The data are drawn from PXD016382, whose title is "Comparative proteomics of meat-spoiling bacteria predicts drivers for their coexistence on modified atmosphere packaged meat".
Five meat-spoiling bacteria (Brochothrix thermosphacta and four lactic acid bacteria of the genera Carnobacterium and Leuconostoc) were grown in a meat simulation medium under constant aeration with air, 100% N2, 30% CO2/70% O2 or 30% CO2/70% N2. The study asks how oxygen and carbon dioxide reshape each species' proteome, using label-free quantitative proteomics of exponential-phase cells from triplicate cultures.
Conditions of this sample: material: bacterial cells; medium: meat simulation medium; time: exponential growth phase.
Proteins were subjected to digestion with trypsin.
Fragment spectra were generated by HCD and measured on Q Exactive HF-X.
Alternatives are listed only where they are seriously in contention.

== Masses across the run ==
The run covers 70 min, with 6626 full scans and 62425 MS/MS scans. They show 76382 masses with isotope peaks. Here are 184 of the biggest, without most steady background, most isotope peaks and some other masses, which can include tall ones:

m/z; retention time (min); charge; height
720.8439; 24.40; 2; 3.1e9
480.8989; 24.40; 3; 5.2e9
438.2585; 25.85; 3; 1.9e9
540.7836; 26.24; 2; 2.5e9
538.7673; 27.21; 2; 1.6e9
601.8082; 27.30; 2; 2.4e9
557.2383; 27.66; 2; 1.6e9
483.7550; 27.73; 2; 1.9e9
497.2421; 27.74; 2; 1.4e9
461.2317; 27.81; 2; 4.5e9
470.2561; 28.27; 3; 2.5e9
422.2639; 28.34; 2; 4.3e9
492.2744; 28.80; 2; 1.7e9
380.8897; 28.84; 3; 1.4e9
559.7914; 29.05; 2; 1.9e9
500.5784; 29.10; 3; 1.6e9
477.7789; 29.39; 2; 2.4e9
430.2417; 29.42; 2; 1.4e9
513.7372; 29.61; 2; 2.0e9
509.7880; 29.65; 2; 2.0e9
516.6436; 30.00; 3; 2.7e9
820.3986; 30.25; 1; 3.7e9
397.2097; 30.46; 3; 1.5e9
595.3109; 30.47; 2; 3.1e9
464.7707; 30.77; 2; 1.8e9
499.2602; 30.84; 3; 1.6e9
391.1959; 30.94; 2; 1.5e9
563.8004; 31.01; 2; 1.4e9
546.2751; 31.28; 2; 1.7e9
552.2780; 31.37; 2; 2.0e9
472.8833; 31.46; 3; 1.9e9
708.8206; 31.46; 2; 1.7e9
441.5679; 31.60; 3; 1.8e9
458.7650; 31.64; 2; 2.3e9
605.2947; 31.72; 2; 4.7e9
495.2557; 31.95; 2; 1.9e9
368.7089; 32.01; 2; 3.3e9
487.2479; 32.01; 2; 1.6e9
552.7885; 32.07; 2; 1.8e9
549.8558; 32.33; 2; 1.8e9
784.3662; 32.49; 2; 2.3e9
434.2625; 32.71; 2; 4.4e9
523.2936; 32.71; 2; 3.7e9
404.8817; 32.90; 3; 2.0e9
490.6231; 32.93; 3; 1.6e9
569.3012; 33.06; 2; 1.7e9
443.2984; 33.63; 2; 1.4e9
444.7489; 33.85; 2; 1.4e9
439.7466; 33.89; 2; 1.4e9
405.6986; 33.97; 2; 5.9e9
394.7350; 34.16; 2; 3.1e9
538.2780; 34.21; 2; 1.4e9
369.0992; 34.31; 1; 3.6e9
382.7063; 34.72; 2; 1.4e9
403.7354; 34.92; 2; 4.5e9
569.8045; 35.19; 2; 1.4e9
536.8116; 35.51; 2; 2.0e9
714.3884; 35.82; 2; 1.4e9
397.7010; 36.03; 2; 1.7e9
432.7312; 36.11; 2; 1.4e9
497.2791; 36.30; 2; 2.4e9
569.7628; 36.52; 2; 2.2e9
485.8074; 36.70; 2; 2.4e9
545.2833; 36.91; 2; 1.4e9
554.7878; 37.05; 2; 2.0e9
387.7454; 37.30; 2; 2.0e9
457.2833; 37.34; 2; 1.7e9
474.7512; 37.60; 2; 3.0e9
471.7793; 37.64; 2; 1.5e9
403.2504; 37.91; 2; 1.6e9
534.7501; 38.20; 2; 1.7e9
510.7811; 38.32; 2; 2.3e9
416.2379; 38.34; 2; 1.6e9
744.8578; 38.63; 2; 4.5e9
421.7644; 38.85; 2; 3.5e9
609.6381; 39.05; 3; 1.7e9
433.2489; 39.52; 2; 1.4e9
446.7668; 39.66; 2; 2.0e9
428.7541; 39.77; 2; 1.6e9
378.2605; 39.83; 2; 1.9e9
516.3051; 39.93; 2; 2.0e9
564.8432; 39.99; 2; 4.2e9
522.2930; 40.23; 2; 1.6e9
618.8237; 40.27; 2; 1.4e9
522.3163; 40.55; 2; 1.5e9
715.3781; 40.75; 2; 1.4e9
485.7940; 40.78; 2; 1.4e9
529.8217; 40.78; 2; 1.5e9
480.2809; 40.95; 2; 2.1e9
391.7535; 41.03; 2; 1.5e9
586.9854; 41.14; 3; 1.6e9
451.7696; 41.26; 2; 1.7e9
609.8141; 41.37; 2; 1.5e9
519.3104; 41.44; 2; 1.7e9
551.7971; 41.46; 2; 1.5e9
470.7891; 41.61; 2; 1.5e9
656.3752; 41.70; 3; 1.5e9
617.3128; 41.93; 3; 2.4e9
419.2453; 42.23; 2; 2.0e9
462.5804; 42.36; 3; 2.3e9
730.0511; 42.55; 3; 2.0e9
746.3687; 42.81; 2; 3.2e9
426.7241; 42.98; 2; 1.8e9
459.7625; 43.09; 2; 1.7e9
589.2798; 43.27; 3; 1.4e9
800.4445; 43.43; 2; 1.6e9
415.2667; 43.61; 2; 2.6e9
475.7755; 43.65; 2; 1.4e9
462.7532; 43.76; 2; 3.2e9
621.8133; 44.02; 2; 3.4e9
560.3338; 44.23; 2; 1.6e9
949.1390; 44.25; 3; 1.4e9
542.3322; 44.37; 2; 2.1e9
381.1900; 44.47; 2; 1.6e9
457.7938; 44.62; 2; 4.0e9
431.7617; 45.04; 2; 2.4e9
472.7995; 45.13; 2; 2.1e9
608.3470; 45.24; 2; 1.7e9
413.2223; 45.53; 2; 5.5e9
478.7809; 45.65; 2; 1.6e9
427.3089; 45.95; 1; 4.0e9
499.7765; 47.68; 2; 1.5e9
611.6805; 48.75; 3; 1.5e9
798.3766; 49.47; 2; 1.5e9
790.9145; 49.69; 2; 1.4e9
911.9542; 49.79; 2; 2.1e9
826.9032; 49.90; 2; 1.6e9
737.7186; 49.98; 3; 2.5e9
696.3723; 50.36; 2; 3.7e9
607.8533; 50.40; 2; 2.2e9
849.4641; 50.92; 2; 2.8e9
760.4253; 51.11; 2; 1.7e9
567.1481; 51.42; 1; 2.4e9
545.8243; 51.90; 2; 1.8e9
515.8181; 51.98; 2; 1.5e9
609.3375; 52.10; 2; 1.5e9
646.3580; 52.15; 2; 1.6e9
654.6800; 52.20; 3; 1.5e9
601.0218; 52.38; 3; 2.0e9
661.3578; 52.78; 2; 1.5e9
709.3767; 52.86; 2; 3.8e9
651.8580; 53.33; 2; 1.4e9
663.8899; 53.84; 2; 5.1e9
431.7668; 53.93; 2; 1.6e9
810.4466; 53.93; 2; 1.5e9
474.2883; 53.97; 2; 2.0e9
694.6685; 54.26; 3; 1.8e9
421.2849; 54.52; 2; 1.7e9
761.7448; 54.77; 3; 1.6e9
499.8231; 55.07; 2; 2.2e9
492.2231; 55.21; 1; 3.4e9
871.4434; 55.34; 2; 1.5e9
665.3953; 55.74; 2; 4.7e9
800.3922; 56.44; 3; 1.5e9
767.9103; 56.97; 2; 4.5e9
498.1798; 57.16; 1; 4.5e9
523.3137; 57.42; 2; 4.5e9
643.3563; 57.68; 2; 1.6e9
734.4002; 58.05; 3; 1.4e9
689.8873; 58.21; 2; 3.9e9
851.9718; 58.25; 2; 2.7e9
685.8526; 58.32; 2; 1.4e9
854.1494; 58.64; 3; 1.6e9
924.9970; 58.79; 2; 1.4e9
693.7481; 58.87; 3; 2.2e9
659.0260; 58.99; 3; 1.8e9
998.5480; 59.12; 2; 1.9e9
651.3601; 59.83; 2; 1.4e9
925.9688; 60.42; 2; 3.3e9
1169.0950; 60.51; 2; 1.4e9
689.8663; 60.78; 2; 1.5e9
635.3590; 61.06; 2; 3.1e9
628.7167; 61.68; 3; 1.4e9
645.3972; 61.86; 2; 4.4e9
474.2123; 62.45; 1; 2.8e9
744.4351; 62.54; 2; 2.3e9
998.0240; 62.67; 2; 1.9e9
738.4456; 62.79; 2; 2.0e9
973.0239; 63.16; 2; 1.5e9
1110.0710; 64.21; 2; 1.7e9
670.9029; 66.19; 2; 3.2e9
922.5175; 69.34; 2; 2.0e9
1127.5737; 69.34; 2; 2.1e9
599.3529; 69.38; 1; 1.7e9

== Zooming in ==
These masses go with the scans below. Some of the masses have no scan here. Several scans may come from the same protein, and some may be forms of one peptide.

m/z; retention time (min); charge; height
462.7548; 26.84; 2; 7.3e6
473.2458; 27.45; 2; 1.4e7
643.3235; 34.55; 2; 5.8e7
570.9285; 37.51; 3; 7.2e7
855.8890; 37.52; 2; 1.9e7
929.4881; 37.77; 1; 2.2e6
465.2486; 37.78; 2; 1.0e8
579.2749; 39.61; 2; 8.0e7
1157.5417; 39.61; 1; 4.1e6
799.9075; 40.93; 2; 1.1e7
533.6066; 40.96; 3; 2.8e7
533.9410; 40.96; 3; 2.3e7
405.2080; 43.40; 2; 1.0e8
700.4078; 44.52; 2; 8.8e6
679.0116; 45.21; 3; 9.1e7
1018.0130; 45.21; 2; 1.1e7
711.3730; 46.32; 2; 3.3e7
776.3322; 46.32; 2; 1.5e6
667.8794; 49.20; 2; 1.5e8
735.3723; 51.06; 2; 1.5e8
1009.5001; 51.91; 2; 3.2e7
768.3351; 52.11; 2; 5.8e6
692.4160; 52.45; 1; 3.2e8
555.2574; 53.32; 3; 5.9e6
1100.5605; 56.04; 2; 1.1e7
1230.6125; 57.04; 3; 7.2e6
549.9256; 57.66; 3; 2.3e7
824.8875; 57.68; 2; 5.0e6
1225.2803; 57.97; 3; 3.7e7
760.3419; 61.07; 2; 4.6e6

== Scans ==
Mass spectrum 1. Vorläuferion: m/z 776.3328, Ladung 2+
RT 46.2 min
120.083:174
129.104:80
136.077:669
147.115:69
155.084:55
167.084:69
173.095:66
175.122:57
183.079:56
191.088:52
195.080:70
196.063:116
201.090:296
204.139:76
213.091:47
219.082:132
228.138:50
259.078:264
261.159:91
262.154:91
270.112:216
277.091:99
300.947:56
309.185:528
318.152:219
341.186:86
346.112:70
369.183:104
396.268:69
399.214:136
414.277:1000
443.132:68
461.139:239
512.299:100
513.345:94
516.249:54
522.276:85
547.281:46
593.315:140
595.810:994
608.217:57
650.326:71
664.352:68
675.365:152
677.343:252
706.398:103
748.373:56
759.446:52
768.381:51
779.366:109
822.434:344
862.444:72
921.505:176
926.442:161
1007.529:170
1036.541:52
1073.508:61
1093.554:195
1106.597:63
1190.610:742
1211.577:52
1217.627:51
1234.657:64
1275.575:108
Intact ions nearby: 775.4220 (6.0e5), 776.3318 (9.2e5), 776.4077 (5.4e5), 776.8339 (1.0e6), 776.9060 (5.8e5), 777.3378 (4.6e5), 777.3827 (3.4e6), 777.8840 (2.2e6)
Interpretation: EM[Oxidation]SDFFEEM[Oxidation]LNK, probability 90%
Source protein: Aspartyl/glutamyl-tRNA(Asn/Gln) amidotransferase subunit B (gatB, A0AAW9JTS0)
Peak identities:
120.083	F immonium
129.104	y1-18
147.115	y1
213.091	b2-64
259.078	b2-18
261.159	y2
277.091	b2
346.112	b3-18
461.139	b4-18
608.217	b5-18
650.326	y5
779.366	y6
862.444	y7-64
926.442	y7
1073.508	y8
1211.577	y10-64
1275.575	y10
Probable co-eluting peptide: M[Oxidation]AVQVGAQFLESQK, charge 2, m/z 776.41; its peaks: b2 219.082, b3 318.152, y9 1007.529, y10 1106.597, b11 1190.610, y11 1234.657

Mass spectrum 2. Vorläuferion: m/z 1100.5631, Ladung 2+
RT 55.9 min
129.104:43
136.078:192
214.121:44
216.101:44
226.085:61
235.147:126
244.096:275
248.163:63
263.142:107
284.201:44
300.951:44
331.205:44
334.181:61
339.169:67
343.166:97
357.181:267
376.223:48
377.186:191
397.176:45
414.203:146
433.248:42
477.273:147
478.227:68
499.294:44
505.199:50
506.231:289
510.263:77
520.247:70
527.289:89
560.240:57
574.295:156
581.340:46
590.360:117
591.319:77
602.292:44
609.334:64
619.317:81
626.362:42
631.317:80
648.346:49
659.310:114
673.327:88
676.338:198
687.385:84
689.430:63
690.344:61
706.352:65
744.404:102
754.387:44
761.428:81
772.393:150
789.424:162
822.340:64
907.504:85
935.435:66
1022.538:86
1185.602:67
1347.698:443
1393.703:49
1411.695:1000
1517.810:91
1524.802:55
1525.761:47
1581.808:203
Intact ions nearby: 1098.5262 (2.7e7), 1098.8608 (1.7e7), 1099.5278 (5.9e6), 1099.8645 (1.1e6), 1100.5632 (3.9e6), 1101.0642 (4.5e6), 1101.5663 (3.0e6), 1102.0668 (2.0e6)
Interpretation: YVNELGLPEYDAM[Oxidation]VLTQTK, probability 99%
Source protein: Aspartyl/glutamyl-tRNA(Asn/Gln) amidotransferase subunit B (gatB, A0AAW9JTS0)
Peak identities:
129.104	y1-18
136.078	Y immonium
214.121	internal VN
216.101	internal NE-28
226.085	internal NE-18
235.147	a2
244.096	internal NE
248.163	y2
263.142	b2
284.201	internal LGL
339.169	internal NEL-18
343.166	internal VNE
357.181	internal NEL
376.223	y3
377.186	b3
414.203	internal NELG
477.273	y4
505.199	internal PEYD
506.231	b4
590.360	y5
591.319	a5
602.292	b5-17
619.317	b5
648.346	a6
659.310	b6-17
676.338	b6
689.430	y6
706.352	y12^2
754.387	y13-17^2
761.428	a7
772.393	b7-17
789.424	b7
907.504	y8
1022.538	y9
1185.602	y10
1347.698	y12-64
1393.703	y12-18
1411.695	y12
1517.810	y14-64
1581.808	y14

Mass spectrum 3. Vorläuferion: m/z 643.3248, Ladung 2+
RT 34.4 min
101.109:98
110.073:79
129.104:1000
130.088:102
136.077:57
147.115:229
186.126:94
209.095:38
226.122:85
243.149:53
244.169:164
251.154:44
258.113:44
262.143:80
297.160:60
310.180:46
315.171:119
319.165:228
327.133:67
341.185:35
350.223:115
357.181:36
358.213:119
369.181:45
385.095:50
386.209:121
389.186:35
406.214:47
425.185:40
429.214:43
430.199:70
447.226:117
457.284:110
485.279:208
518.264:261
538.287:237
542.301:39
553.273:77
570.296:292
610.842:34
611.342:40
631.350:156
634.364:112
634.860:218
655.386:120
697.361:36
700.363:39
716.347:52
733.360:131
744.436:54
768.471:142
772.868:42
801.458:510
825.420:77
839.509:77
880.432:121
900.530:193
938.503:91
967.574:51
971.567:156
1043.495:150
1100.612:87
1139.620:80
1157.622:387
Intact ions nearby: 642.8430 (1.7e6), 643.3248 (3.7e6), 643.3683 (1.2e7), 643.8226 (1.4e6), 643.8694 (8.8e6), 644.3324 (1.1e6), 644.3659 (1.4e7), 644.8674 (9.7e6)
Interpretation: KNYFYPDNPK, probability 99%
Source protein: Aspartyl/glutamyl-tRNA(Asn/Gln) amidotransferase subunit B (gatB, A0AAW9JTS0)
Peak identities:
101.109	a1
129.104	y1-18
130.088	y1-17
136.077	Y immonium
147.115	y1
226.122	b2-17
243.149	b2
244.169	y2
327.133	internal PDN
341.185	y3-17
358.213	y3
389.186	b3-17
406.214	b3
425.185	internal NYF
553.273	y5-17
570.296	y5
716.347	b5
733.360	y6
880.432	y7
1043.495	y8

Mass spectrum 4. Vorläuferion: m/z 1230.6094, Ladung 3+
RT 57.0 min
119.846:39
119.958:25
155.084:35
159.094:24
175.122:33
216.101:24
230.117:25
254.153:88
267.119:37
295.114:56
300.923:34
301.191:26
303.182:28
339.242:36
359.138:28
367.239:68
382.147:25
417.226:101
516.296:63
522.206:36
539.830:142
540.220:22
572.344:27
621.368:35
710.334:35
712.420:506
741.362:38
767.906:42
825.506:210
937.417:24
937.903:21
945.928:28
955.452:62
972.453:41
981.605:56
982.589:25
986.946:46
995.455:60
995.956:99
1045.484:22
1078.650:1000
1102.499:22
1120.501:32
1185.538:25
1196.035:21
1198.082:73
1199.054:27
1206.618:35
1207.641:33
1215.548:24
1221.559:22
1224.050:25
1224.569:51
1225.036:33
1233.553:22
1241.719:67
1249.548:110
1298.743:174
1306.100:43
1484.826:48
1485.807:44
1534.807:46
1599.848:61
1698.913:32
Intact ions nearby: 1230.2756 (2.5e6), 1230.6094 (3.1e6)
Interpretation: M[Oxidation]FSSAPAHFGAEPNTNTNVVDWGYPGVLPVVNQR at M+2, probability 40%; M[Oxidation]FSSAPAHFGAEPNTN[Deamidated]TNVVDWGYPGVLPVVNQR at M+1, probability 25%; M[Oxidation]FSSAPAHFGAEPN[Deamidated]TNTNVVDWGYPGVLPVVNQR at M+1, probability 20%; M[Oxidation]FSSAPAHFGAEPNTNTN[Deamidated]VVDWGYPGVLPVVNQR at M+1, probability 15%
A deamidated peptide is hard to tell from a heavier isotope of the unmodified one.
Source protein: Aspartyl/glutamyl-tRNA(Asn/Gln) amidotransferase subunit B (gatB, A0AAW9JTS0)
Peak identities (top candidate):
155.084	internal PG
159.094	W immonium
175.122	y1
216.101	internal NT
254.153	internal PGV
267.119	a2
295.114	b2
303.182	y2
359.138	internal DWG
367.239	internal PGVL
382.147	b3
417.226	y3
516.296	y4
522.206	b5-18
539.830	y10^2
540.220	b5
621.368	y11^2
712.420	y6
825.506	y7
937.417	b18-17^2
945.928	b18^2
981.605	y9
986.946	b19-17^2
995.455	b19^2
995.956	b19^2 M+1
1078.650	y10
1102.499	b21^2
1120.501	b11
1215.548	b23-17^2
1221.559	a12
1224.050	b23^2
1241.719	y11
1249.548	b12
1298.743	y12
1484.826	y13
1599.848	y14
1698.913	y15

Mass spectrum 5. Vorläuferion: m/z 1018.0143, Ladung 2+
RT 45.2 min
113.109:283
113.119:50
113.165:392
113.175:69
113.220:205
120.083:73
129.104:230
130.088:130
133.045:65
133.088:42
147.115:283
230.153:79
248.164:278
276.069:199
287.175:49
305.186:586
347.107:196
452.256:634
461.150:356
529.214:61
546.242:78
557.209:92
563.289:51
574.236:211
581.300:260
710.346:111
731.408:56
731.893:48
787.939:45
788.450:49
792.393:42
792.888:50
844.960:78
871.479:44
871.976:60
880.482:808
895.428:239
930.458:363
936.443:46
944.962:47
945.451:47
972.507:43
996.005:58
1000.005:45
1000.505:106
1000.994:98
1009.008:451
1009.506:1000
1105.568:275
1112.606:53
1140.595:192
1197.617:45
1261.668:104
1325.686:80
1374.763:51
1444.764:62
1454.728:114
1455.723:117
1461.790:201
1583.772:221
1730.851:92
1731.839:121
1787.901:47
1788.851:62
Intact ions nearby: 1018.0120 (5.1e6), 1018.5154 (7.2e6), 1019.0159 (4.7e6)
Interpretation: C[Carbamidomethyl]DANISLRPIGQEEFGTK, probability 99%
Source protein: Aspartyl/glutamyl-tRNA(Asn/Gln) amidotransferase subunit B (gatB, A0AAW9JTS0)
Peak identities:
120.083	F immonium
129.104	y1-18
130.088	y1-17
133.045	a1
147.115	y1
230.153	y2-18
248.164	y2
276.069	b2
287.175	y3-18
305.186	y3
347.107	b3
452.256	y4
461.150	b4
546.242	a5
557.209	b5-17
563.289	y5-18
574.236	b5
581.300	y5
710.346	y6
787.939	y14^2
792.393	b14^2
792.888	b14^2 M+1
844.960	y15^2
871.479	y16-18^2
871.976	y16-17^2
880.482	y16^2
895.428	y8
930.458	b8
936.443	b17-17^2
944.962	b17^2
1009.008	prec-18^2
1009.506	prec-17^2
1105.568	y10
1112.606	a10
1140.595	b10
1197.617	b11
1261.668	y11
1325.686	b12
1374.763	y12
1444.764	y13-17
1454.728	b13
1455.723	b13 M+1
1461.790	y13
1583.772	b14
1730.851	b15

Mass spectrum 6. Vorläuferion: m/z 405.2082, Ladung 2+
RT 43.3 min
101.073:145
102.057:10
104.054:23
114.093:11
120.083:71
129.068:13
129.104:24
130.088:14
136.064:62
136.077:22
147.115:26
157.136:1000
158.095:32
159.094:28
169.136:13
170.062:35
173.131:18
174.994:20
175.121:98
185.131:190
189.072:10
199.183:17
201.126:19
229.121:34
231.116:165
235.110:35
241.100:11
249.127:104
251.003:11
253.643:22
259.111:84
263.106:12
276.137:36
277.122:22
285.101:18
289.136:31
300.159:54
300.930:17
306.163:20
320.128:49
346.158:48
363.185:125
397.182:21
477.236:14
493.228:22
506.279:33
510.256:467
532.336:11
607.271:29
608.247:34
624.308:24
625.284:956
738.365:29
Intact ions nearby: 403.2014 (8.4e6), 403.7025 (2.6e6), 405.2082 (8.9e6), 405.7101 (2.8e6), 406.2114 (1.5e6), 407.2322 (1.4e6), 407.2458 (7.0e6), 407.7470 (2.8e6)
Interpretation: AIDFGMR, probability 99%
Source protein: Aspartyl/glutamyl-tRNA(Asn/Gln) amidotransferase subunit B (gatB, A0AAW9JTS0)
Peak identities:
104.054	M immonium
120.083	F immonium
157.136	a2
158.095	y1-17
175.121	y1
185.131	b2
189.072	internal GM
201.126	internal ID-28
229.121	internal ID
235.110	internal DF-28
263.106	internal DF
289.136	y2-17
300.159	b3
306.163	y2
320.128	internal DFG
346.158	y3-17
363.185	y3
493.228	y4-17
510.256	y4
607.271	y5-18
625.284	y5
738.365	y6

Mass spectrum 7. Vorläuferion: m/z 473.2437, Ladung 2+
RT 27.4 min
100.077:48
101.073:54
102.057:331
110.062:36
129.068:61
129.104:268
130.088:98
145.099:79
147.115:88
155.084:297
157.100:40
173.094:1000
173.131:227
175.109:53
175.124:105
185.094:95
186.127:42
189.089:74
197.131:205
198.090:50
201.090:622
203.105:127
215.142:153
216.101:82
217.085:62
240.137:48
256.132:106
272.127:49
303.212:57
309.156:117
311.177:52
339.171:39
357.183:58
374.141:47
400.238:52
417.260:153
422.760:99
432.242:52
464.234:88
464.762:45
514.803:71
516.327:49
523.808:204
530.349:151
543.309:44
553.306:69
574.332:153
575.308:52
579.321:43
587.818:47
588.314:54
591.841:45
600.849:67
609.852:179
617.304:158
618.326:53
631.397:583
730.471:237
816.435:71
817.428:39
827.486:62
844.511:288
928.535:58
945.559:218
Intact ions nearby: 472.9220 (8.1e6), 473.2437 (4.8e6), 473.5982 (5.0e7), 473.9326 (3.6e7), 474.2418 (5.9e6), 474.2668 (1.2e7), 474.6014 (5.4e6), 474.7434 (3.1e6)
Interpretation: QSIPEM[Oxidation]PK, probability 90%
Source protein: Aspartyl/glutamyl-tRNA(Asn/Gln) amidotransferase subunit B (gatB, A0AAW9JTS0)
Peak identities:
101.073	a1
102.057	E immonium
129.104	y1-18
130.088	y1-17
147.115	y1
198.090	b2-18
216.101	b2
309.156	y5^2
311.177	b3-18
357.183	y6-17^2
553.306	y5-64
617.304	y5
817.428	y7

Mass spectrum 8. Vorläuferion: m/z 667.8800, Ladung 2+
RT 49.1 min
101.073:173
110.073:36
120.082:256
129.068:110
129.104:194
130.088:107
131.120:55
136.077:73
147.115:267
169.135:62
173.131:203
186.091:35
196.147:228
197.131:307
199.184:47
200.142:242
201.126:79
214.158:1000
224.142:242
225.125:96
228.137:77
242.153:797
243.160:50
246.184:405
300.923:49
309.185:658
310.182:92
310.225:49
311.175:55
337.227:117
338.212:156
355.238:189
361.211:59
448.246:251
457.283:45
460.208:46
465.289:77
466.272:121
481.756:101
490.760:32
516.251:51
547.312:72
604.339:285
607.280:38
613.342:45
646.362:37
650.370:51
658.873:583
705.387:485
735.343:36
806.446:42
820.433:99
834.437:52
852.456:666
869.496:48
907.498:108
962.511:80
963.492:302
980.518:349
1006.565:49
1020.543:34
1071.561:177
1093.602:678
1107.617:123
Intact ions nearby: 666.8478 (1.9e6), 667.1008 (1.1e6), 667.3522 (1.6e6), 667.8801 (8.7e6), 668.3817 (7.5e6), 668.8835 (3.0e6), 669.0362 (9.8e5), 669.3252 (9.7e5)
Interpretation: QIIQFTGVSDVK, probability 99%
Source protein: Aspartyl/glutamyl-tRNA(Asn/Gln) amidotransferase subunit B (gatB, A0AAW9JTS0)
Peak identities:
101.073	a1
120.082	F immonium
129.104	y1-18
130.088	y1-17
147.115	y1
214.158	a2
224.142	b2-18
225.125	b2-17
242.153	b2
246.184	y2
337.227	b3-18
338.212	b3-17
355.238	b3
361.211	y3
448.246	y4
465.289	b4-18
466.272	b4-17
481.756	y9-18^2
490.760	y9^2
547.312	y5
604.339	y6
613.342	b5-17
658.873	prec-18^2
705.387	y7
852.456	y8
869.496	b8-18
962.511	y9-18
963.492	y9-17
980.518	y9
1071.561	b10-18
1093.602	y10

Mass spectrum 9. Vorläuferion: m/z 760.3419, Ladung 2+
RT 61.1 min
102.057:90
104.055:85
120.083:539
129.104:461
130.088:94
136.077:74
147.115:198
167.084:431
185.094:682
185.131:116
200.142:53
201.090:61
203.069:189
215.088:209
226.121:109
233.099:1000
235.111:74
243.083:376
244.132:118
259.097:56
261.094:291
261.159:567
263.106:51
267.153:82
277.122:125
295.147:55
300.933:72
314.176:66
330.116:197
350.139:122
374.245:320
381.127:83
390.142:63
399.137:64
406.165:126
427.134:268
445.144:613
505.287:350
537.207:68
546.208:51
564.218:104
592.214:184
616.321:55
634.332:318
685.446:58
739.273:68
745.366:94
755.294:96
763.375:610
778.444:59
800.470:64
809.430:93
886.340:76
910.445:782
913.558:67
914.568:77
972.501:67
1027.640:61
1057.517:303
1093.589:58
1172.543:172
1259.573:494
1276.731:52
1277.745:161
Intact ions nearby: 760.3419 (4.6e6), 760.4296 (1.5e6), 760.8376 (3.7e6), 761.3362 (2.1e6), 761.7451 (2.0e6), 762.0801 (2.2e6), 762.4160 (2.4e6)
Interpretation: EMSDFFEEMLNK, probability 90%
Source protein: Aspartyl/glutamyl-tRNA(Asn/Gln) amidotransferase subunit B (gatB, A0AAW9JTS0)
Peak identities:
102.057	a1
104.055	M immonium
120.083	F immonium
129.104	y1-18
130.088	y1-17
147.115	y1
203.069	internal SD
233.099	a2
235.111	internal DF-28
243.083	b2-18
244.132	y2-17
259.097	internal EE
261.094	b2
261.159	y2
263.106	internal DF
267.153	internal FF-28
277.122	internal FE
295.147	internal FF
330.116	b3-18
350.139	internal SDF
374.245	y3
406.165	internal FEE
445.144	b4-18
505.287	y4
537.207	internal FEEM
592.214	b5-18
616.321	y5-18
634.332	y5
745.366	y6-18
763.375	y6
886.340	b7
910.445	y7
1057.517	y8
1172.543	y9
1259.573	y10

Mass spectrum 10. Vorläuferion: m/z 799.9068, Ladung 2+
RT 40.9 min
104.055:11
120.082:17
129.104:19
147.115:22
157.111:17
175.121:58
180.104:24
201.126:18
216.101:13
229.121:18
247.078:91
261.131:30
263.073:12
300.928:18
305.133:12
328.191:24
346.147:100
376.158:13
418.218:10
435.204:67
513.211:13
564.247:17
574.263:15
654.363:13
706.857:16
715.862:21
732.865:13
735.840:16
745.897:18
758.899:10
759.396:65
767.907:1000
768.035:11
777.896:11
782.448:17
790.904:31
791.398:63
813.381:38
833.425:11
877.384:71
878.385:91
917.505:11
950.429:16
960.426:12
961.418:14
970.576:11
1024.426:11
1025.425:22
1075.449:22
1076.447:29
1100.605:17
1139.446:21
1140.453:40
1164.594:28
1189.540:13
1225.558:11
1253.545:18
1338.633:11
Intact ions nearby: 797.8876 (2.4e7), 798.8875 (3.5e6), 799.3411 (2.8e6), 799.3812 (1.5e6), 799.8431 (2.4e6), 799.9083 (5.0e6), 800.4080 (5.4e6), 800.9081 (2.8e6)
Interpretation: RYDEVTGETILM[Oxidation]R, probability 90%
Source protein: Aspartyl/glutamyl-tRNA(Asn/Gln) amidotransferase subunit B (gatB, A0AAW9JTS0)
Peak identities:
104.055	M immonium
157.111	y1-18
175.121	y1
305.133	y2-17
418.218	y7^2
435.204	b3
564.247	b4
574.263	b10-17^2
767.907	prec-64^2
790.904	prec-18^2
791.398	prec-17^2
950.429	b8
1100.605	y10-64
1164.594	y10

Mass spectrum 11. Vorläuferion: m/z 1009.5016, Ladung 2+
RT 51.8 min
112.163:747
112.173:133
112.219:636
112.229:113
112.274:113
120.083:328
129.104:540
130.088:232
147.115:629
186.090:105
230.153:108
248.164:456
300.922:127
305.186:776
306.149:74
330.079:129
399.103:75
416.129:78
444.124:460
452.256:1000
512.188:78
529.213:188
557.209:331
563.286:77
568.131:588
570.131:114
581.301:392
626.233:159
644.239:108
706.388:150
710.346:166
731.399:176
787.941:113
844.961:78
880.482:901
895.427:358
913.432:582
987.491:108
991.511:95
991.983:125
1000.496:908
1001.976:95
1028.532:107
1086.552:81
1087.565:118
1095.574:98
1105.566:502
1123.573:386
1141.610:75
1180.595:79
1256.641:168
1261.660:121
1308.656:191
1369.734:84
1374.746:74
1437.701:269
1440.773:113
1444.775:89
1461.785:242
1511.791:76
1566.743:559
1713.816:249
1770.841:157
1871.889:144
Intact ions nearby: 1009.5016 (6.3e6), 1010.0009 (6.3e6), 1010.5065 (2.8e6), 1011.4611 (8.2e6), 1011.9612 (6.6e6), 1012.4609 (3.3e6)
Compared with scan 5, this peptide measures about 17.03 Da lighter. Recurring here: scan 5's y8, y10, y11, y12, y13, y14^2, y15^2 and y16^2. Shifted by that mass: scan 5's b3 to 330.079, b4 to 444.124, b5 to 557.209, b8 to 913.432, b10 to 1123.573.
Interpretation: C[Pyro-carbamidomethyl]DANISLRPIGQEEFGTK, probability 75%; other, probability 25%
Source protein: Aspartyl/glutamyl-tRNA(Asn/Gln) amidotransferase subunit B (gatB, A0AAW9JTS0), if the peptide is right
Peak identities:
120.083	F immonium
129.104	y1-18
130.088	y1-17
147.115	y1
186.090	internal AN
230.153	y2-18
248.164	y2
305.186	y3
306.149	internal FGT
330.079	b3
416.129	a4
444.124	b4
452.256	y4
529.213	a5
557.209	b5
563.286	y5-18
581.301	y5
626.233	b6-18
644.239	b6
710.346	y6
731.399	y13^2
787.941	y14^2
844.961	y15^2
880.482	y16^2
895.427	y8
913.432	b8
1000.496	prec-18^2
1087.565	y10-18
1095.574	a10
1105.566	y10
1123.573	b10
1180.595	b11
1261.660	y11
1308.656	b12
1374.746	y12
1437.701	b13
1444.775	y13-17
1461.785	y13
1566.743	b14
1713.816	b15
1770.841	b16
1871.889	b17

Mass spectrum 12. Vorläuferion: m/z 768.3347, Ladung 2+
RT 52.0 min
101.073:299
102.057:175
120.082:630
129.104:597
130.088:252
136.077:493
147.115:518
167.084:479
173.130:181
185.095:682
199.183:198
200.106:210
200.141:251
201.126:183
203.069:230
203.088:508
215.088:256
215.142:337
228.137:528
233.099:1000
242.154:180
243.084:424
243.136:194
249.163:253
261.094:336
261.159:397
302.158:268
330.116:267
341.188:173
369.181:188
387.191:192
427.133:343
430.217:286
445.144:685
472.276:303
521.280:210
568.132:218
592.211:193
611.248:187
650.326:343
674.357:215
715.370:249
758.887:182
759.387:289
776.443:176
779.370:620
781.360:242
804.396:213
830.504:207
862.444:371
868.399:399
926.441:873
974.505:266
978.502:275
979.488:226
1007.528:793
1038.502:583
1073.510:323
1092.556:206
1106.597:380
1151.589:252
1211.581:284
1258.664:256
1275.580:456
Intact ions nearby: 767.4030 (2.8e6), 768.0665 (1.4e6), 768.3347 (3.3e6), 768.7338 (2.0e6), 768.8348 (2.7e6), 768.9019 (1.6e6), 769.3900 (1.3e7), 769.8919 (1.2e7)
Compared with scan 1, the neutral mass is about 16.00 Da lighter. The peaks in common include scan 1's y1, y2, y5, y6, y7, y8 and y10. Shifted by that mass: that scan's b2 to 261.094.
Interpretation: EMSDFFEEM[Oxidation]LNK, probability 99%
Source protein: Aspartyl/glutamyl-tRNA(Asn/Gln) amidotransferase subunit B (gatB, A0AAW9JTS0)
Peak identities:
102.057	a1
120.082	F immonium
129.104	y1-18
130.088	y1-17
147.115	y1
233.099	a2
243.084	b2-18
261.094	b2
261.159	y2
330.116	b3-18
445.144	b4-18
521.280	y4
592.211	b5-18
650.326	y5
715.370	y6-64
779.370	y6
862.444	y7-64
926.441	y7
1073.510	y8
1211.581	y10-64
1275.580	y10

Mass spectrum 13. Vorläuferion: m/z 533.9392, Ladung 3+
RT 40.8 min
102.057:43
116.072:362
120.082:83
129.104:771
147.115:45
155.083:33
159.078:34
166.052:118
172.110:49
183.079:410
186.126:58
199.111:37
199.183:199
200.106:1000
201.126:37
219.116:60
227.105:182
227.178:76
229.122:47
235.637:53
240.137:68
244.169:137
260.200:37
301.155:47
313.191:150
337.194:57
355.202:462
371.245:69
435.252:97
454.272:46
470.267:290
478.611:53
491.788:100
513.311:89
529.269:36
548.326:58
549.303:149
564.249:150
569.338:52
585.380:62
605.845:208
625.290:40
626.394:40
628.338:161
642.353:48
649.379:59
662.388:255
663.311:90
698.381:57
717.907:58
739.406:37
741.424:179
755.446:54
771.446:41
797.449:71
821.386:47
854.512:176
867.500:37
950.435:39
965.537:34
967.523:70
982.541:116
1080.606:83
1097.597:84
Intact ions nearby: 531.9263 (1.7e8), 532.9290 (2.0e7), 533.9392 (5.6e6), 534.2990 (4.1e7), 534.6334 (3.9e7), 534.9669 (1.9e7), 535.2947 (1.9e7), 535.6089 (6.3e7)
Interpretation: RYDEVTGETILM[Oxidation]R at M+1, probability 60%; other, probability 40%
Source protein: Aspartyl/glutamyl-tRNA(Asn/Gln) amidotransferase subunit B (gatB, A0AAW9JTS0), if the peptide is right
Peak identities:
102.057	E immonium
371.245	y3-64
435.252	y3
548.326	y4
564.249	b4
585.380	y5-64
649.379	y5
663.311	b5
771.446	y7-64
821.386	b7
950.435	b8

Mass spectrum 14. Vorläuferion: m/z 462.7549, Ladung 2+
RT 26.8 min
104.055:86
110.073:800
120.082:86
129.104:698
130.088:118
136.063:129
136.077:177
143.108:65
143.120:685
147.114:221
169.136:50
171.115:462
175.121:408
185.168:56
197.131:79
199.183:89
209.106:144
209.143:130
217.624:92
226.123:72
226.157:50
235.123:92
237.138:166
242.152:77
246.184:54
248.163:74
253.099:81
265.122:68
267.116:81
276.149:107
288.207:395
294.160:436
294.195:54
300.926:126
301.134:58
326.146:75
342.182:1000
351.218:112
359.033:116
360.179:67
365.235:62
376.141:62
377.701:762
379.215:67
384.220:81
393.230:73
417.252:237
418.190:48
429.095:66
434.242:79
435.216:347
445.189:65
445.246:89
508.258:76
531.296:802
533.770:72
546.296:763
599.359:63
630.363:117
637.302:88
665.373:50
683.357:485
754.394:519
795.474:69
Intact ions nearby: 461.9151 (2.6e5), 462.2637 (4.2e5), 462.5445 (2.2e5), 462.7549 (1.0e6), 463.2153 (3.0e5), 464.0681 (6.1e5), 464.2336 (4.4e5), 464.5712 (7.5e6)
Interpretation: GLAHEEIR, probability 99%
Source protein: Aspartyl/glutamyl-tRNA(Asn/Gln) amidotransferase subunit B (gatB, A0AAW9JTS0)
Peak identities:
110.073	H immonium
143.120	a2
171.115	b2
175.121	y1
209.106	internal AH
242.152	b3
288.207	y2
342.182	y5^2
351.218	a4
377.701	y6^2
379.215	b4
417.252	y3
434.242	y7^2
508.258	b5
546.296	y4
637.302	b6
683.357	y5
754.394	y6
Probable co-eluting peptide: GVHVPTTGR, charge 2, m/z 462.26; its peaks: b3 294.160, b4 393.230, y5 531.296, y6 630.363

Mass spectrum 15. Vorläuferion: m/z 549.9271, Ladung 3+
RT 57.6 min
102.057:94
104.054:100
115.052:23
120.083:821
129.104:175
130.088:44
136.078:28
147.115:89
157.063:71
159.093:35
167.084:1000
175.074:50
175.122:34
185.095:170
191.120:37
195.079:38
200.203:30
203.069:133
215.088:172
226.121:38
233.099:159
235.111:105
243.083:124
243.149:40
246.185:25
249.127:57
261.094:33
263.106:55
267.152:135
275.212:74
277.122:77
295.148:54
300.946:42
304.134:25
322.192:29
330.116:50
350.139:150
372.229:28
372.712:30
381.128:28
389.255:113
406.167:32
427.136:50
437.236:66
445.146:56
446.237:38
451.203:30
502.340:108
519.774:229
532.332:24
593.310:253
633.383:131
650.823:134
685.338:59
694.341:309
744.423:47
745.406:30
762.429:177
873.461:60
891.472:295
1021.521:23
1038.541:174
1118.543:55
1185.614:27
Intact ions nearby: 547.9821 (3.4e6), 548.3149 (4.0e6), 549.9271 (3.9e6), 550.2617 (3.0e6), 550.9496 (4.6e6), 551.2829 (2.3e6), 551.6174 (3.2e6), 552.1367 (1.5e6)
Relative to scan 9, the neutral mass is about 128.09 Da heavier. Shared peaks include scan 9's b2 and y1. Moved by the same mass: scan 9's y2 to 389.255 (y3 here), y3 to 502.340 (y4 here), y4 to 633.383 (y5 here), y5 to 762.429 (y6 here), y6 to 891.472 (y7 here).
Interpretation: EMSDFFEEMLNKK, probability 99%
Source protein: Aspartyl/glutamyl-tRNA(Asn/Gln) amidotransferase subunit B (gatB, A0AAW9JTS0)
Peak identities:
102.057	a1
104.054	M immonium
120.083	F immonium
129.104	y1-18
130.088	y1-17
147.115	y1
175.074	internal SD-28
203.069	internal SD
233.099	a2
235.111	internal DF-28
243.083	b2-18
243.149	internal NK
249.127	internal FE-28
261.094	b2
263.106	internal DF
267.152	internal FF-28
275.212	y2
277.122	internal FE
295.148	internal FF
330.116	b3-18
350.139	internal SDF
372.229	y3-17
372.712	y6-18^2
389.255	y3
406.167	internal FEE
437.236	y7-18^2
445.146	b4-18
446.237	y7^2
502.340	y4
519.774	y8^2
593.310	y9^2
633.383	y5
650.823	y10^2
685.338	y11-18^2
694.341	y11^2
744.423	y6-18
745.406	y6-17
762.429	y6
873.461	y7-18
891.472	y7
1021.521	y8-17
1038.541	y8
1185.614	y9

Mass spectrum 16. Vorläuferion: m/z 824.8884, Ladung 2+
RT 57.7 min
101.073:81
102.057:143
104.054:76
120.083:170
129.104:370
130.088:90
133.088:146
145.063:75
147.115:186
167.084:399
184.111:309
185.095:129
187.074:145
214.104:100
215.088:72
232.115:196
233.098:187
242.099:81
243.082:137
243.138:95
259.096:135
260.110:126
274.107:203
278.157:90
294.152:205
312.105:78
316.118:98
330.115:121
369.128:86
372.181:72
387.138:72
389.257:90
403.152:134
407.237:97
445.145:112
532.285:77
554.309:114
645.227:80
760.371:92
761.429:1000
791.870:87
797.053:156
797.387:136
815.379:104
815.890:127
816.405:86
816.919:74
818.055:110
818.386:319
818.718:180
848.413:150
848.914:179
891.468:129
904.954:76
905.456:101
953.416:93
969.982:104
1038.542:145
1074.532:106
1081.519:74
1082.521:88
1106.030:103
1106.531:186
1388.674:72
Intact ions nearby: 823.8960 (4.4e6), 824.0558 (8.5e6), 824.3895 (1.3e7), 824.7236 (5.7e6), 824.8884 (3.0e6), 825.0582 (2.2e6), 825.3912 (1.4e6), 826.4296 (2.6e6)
Interpretation: EMSDFFEEMLNKK at M+1, probability 75%; other, probability 25%
Source protein: Aspartyl/glutamyl-tRNA(Asn/Gln) amidotransferase subunit B (gatB, A0AAW9JTS0), if the peptide is right
Peak identities:
102.057	a1
104.054	M immonium
120.083	F immonium
130.088	y1-17
147.115	y1
233.098	a2
243.082	b2-18
330.115	b3-18
389.257	y3
445.145	b4-18
815.379	prec-18^2
891.468	y7
1038.542	y8

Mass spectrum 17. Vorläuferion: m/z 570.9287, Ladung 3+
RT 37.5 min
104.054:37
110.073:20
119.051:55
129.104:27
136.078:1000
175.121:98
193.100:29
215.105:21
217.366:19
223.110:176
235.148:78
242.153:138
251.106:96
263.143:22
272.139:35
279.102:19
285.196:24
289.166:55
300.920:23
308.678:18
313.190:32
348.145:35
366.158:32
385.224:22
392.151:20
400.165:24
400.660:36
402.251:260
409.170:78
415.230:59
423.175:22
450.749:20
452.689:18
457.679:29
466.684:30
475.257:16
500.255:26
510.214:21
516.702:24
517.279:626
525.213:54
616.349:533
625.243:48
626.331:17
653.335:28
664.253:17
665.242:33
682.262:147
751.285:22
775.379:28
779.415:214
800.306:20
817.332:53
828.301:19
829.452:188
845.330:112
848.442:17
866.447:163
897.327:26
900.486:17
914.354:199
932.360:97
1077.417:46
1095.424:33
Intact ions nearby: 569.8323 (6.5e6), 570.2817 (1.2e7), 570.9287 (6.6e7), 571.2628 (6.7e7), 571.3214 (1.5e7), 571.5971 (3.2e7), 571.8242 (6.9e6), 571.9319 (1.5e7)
Interpretation: NNHGSDGYSYVDLNR, probability 99%
Source protein: Aspartyl/glutamyl-tRNA(Asn/Gln) amidotransferase subunit B (gatB, A0AAW9JTS0)
Peak identities:
110.073	H immonium
136.078	Y immonium
175.121	y1
215.105	internal VD
223.110	internal YS-28
235.148	internal YV-28
251.106	internal YS
263.143	internal YV
272.139	y2-17
289.166	y2
308.678	y5^2
348.145	b3-18
366.158	b3
385.224	y3-17
402.251	y3
423.175	b4
457.679	b9-18^2
466.684	b9^2
500.255	y4-17
510.214	b5
517.279	y4
616.349	y5
625.243	b6
664.253	b7-18
665.242	b7-17
682.262	b7
779.415	y6
817.332	a8
828.301	b8-17
845.330	b8
848.442	y7-18
866.447	y7
914.354	b9-18
932.360	b9
1077.417	b10-18
1095.424	b10

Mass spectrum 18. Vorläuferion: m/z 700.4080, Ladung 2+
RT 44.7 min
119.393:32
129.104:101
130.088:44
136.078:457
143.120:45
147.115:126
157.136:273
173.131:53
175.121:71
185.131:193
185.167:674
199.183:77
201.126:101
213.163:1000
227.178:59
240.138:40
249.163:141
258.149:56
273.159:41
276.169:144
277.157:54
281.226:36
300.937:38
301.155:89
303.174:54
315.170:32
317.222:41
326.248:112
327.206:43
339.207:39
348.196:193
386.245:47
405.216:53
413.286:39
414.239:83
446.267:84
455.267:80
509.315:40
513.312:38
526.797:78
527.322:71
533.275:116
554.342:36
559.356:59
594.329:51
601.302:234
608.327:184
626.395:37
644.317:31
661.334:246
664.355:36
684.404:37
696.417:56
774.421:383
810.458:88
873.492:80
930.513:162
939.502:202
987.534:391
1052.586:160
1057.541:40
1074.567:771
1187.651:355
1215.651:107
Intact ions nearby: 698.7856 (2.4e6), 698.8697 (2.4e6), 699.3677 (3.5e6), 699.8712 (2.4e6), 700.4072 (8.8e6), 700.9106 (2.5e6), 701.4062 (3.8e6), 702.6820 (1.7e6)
Interpretation: VLLSGGVIQQETR, probability 99%
Source protein: Aspartyl/glutamyl-tRNA(Asn/Gln) amidotransferase subunit B (gatB, A0AAW9JTS0)
Peak identities:
173.131	internal LS-28
175.121	y1
185.167	a2
199.183	internal LL-28
201.126	internal LS
213.163	b2
227.178	internal LL
240.138	internal LSG-18
258.149	internal LSG
276.169	y2
301.155	internal SGGV
315.170	internal LSGG
326.248	b3
327.206	internal GGVI
405.216	y3
509.315	b6-18
527.322	b6
533.275	y4
594.329	y11^2
626.395	b7
661.334	y5
774.421	y6
873.492	y7
930.513	y8
987.534	y9
1057.541	y10-17
1074.567	y10
1187.651	y11
Probable co-eluting peptide: ALYIENHLGIEK, charge 2, m/z 700.39; its peaks: y1 147.115, b2 185.131, b3 348.196, y4 446.267, y5 559.356, y6 696.417, y7 810.458, y8 939.502, y9 1052.586, y10 1215.651

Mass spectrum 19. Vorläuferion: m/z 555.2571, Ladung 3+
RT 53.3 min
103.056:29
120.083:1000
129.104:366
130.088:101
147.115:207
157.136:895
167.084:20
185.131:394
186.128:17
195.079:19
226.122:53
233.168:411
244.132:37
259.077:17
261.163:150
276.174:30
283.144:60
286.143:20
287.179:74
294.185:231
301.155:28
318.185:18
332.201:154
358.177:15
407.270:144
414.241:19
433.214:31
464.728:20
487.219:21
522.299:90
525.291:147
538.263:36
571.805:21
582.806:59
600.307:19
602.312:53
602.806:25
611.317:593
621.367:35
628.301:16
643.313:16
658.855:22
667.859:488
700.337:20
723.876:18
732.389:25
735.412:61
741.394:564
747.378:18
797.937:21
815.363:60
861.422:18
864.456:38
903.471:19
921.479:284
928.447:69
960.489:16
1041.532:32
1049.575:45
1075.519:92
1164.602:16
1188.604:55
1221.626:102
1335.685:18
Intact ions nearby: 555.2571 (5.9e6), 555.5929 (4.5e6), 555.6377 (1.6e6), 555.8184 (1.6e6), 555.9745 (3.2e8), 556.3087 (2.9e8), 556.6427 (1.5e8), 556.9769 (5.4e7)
Interpretation: EMSDFFEEM[Oxidation]LNKK, probability 45%; EM[Oxidation]SDFFEEMLNKK, probability 15%; other, probability 40%
Localization is not certain.
Source protein: Aspartyl/glutamyl-tRNA(Asn/Gln) amidotransferase subunit B (gatB, A0AAW9JTS0), if the peptide is right
Peak identities (top candidate):
120.083	F immonium
130.088	y1-17
147.115	y1

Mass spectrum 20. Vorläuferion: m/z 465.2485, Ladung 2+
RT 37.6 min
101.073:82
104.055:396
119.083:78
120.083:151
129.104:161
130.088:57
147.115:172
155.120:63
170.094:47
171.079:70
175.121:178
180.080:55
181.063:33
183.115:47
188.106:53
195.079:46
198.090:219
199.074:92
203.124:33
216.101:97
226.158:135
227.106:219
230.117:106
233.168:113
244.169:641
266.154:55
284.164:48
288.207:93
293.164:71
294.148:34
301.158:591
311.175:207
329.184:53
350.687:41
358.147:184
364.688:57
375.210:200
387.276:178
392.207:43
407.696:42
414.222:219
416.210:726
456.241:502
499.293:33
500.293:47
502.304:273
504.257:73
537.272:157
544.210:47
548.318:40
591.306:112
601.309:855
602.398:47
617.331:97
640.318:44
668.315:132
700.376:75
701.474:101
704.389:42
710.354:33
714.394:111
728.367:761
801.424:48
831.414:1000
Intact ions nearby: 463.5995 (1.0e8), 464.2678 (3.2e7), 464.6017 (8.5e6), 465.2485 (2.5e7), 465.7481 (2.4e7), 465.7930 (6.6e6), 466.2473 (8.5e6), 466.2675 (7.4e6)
Relative to scan 7, this peptide measures about 15.99 Da lighter. Recurring here: scan 7's b2 and y1. Shifted by that mass, divided by the ion's charge: scan 7's y5 to 601.309, y5^2 to 301.158, y7 to 801.424.
Interpretation: QSIPEMPK, probability 99%
Source protein: Aspartyl/glutamyl-tRNA(Asn/Gln) amidotransferase subunit B (gatB, A0AAW9JTS0)
Peak identities:
101.073	a1
104.055	M immonium
129.104	y1-18
130.088	y1-17
147.115	y1
188.106	a2
198.090	b2-18
199.074	b2-17
216.101	b2
226.158	y2-18
227.106	internal PE
244.169	y2
301.158	y5^2
311.175	b3-18
329.184	b3
358.147	internal PEM
375.210	y3
456.241	prec-18^2
504.257	y4
537.272	b5-18
601.309	y5
668.315	b6-18
714.394	y6
801.424	y7

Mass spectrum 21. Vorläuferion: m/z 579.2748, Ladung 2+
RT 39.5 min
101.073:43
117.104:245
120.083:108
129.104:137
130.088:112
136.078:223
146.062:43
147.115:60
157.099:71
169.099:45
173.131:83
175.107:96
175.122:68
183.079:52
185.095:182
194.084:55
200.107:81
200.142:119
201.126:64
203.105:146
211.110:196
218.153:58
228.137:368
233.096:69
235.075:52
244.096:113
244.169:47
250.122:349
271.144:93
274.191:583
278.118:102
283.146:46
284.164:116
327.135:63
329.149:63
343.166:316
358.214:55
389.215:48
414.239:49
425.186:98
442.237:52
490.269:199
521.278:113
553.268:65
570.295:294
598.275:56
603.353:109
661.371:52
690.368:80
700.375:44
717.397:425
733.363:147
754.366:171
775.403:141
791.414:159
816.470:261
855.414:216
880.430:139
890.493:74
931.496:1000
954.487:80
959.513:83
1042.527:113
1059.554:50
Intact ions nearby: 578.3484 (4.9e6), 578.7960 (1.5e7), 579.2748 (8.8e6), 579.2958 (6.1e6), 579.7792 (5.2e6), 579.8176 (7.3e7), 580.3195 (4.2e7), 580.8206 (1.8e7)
Against scan 3, this peptide measures about 128.10 Da lighter. The peaks in common include scan 3's y1, y2, y3, y5, y6 and y7. Shifted by that mass: scan 3's b3 to 278.118 (b2 here).
Interpretation: NYFYPDNPK, probability 99%
Source protein: Aspartyl/glutamyl-tRNA(Asn/Gln) amidotransferase subunit B (gatB, A0AAW9JTS0)
Peak identities:
120.083	F immonium
129.104	y1-18
130.088	y1-17
136.078	Y immonium
147.115	y1
244.169	y2
250.122	a2
278.118	b2
358.214	y3
425.186	b3
553.268	y5-17
570.295	y5
733.363	y6
880.430	y7

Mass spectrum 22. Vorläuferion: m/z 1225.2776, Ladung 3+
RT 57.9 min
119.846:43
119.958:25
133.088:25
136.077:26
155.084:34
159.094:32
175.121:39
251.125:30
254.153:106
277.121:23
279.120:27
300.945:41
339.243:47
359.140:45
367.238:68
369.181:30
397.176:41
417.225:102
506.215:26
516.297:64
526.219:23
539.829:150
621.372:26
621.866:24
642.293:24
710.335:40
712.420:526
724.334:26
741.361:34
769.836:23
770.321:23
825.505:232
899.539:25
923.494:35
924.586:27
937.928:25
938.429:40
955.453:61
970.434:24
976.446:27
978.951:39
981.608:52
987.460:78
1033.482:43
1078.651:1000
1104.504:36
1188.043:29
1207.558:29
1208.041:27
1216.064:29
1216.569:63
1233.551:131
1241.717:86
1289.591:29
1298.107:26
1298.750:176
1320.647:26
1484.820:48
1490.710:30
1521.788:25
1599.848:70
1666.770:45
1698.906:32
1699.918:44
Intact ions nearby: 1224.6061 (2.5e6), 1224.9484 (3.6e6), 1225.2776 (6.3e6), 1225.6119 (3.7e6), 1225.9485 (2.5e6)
Interpretation: MFSSAPAHFGAEPNTNTNVVDWGYPGVLPVVNQR at M+2, probability 80%; other, probability 20%
Source protein: Aspartyl/glutamyl-tRNA(Asn/Gln) amidotransferase subunit B (gatB, A0AAW9JTS0), if the peptide is right
Peak identities:
136.077	Y immonium
155.084	internal PG
159.094	W immonium
175.121	y1
251.125	a2
254.153	internal PGV
279.120	b2
359.140	internal DWG
367.238	internal PGVL
417.225	y3
506.215	b5-18
516.297	y4
539.829	y10^2
642.293	internal PNTNTN
712.420	y6
825.505	y7
937.928	b18^2
938.429	b18^2 M+1
976.446	b9
978.951	b19-17^2
987.460	b19^2
1078.651	y10
1104.504	b11
1216.064	b23^2
1216.569	b23^2 M+1
1233.551	b12
1241.717	y11
1298.750	y12
1484.820	y13
1599.848	y14
1698.906	y15
1699.918	y15 M+1

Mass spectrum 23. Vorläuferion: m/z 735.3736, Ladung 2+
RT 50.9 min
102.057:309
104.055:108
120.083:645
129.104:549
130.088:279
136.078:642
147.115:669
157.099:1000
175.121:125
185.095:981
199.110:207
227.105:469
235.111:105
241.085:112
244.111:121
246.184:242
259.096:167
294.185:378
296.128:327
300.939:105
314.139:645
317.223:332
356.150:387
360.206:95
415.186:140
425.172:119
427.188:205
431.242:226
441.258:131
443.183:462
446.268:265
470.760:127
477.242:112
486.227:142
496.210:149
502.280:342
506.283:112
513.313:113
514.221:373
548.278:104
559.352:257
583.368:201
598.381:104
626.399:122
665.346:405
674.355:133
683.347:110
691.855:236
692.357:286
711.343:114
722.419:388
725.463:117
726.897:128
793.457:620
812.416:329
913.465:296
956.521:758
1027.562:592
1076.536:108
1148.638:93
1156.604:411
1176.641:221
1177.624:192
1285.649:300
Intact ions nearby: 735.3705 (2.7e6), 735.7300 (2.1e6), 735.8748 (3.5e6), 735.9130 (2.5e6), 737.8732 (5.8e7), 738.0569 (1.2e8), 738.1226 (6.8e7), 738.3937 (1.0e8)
Interpretation: SPEEAYAYLEAVK, probability 99%
Source protein: Aspartyl/glutamyl-tRNA(Asn/Gln) amidotransferase subunit B (gatB, A0AAW9JTS0)
Peak identities:
102.057	E immonium
129.104	y1-18
130.088	y1-17
136.078	Y immonium
147.115	y1
157.099	a2
185.095	b2
199.110	internal PE-28
227.105	internal PE
235.111	internal AY
241.085	internal EE-18
246.184	y2
259.096	internal EE
296.128	b3-18
314.139	b3
317.223	y3
356.150	internal PEE
415.186	a4
425.172	b4-18
427.188	internal PEEA
443.183	b4
446.268	y4
477.242	internal AYLE
486.227	a5
496.210	b5-18
514.221	b5
559.352	y5
683.347	y12-17^2
691.855	y12^2
692.357	y12^2 M+1
722.419	y6
793.457	y7
956.521	y8
1027.562	y9
1156.604	y10
1285.649	y11
Probable co-eluting peptide: VADKVLVGGGMTYTFYAAQGR, charge 3, m/z 735.39; its peaks: y1 175.121, y3 360.206, y4 431.242, y5 502.280, b5 513.313, b6 626.399, y6 665.346, b7 725.463, y7 812.416, y8 913.465, y9 1076.536

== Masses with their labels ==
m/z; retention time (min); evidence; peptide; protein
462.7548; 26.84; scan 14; GLAHEEIR; gatB
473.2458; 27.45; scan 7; QSIPEM[Oxidation]PK; gatB
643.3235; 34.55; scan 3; KNYFYPDNPK; gatB
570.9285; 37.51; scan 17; NNHGSDGYSYVDLNR; gatB
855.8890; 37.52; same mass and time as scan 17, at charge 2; NNHGSDGYSYVDLNR; gatB
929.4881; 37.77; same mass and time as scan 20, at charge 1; QSIPEMPK; gatB
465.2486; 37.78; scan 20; QSIPEMPK; gatB
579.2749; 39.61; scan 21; NYFYPDNPK; gatB
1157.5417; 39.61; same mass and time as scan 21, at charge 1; NYFYPDNPK; gatB
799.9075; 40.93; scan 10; RYDEVTGETILM[Oxidation]R; gatB
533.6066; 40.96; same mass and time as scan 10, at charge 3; RYDEVTGETILM[Oxidation]R; gatB
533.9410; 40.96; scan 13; RYDEVTGETILM[Oxidation]R at M+1 (uncertain); gatB, if the peptide is right
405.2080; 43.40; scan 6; AIDFGMR; gatB
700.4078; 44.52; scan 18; VLLSGGVIQQETR; gatB
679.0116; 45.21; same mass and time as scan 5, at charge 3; C[Carbamidomethyl]DANISLRPIGQEEFGTK; gatB
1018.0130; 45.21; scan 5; C[Carbamidomethyl]DANISLRPIGQEEFGTK; gatB
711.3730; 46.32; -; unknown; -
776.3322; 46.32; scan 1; EM[Oxidation]SDFFEEM[Oxidation]LNK; gatB
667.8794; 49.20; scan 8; QIIQFTGVSDVK; gatB
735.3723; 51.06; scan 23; SPEEAYAYLEAVK; gatB
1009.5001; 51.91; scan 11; C[Pyro-carbamidomethyl]DANISLRPIGQEEFGTK (uncertain); gatB, if the peptide is right
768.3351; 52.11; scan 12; EMSDFFEEM[Oxidation]LNK; gatB
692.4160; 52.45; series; likely a PEG-type polymer or detergent, in a series 44.026 Da apart in neutral mass; -
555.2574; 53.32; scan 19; EMSDFFEEM[Oxidation]LNKK (only a guess); gatB, if the peptide is right
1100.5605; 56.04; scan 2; YVNELGLPEYDAM[Oxidation]VLTQTK; gatB
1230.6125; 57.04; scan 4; M[Oxidation]FSSAPAHFGAEPNTNTNVVDWGYPGVLPVVNQR at M+2 (uncertain); gatB
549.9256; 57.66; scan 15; EMSDFFEEMLNKK; gatB
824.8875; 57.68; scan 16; EMSDFFEEMLNKK at M+1 (uncertain); gatB, if the peptide is right
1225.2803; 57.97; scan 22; MFSSAPAHFGAEPNTNTNVVDWGYPGVLPVVNQR at M+2 (uncertain); gatB, if the peptide is right
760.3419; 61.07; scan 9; EMSDFFEEMLNK; gatB

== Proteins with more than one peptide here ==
- Scans 1, 2, 3, 4, 5, 6, 7, 8, 9, 10, 12, 14, 15, 17, 18, 20, 21 and 23: 15 peptides of Aspartyl/glutamyl-tRNA(Asn/Gln) amidotransferase subunit B (gatB, A0AAW9JTS0). These scans cover residues 21-61, 79-88, 130-144, 160-184, 192-209, 224-231, 235-260, 291-298 and 304-335 of its 476 residues. Scans 11, 13, 16, 19 and 22 may belong here too.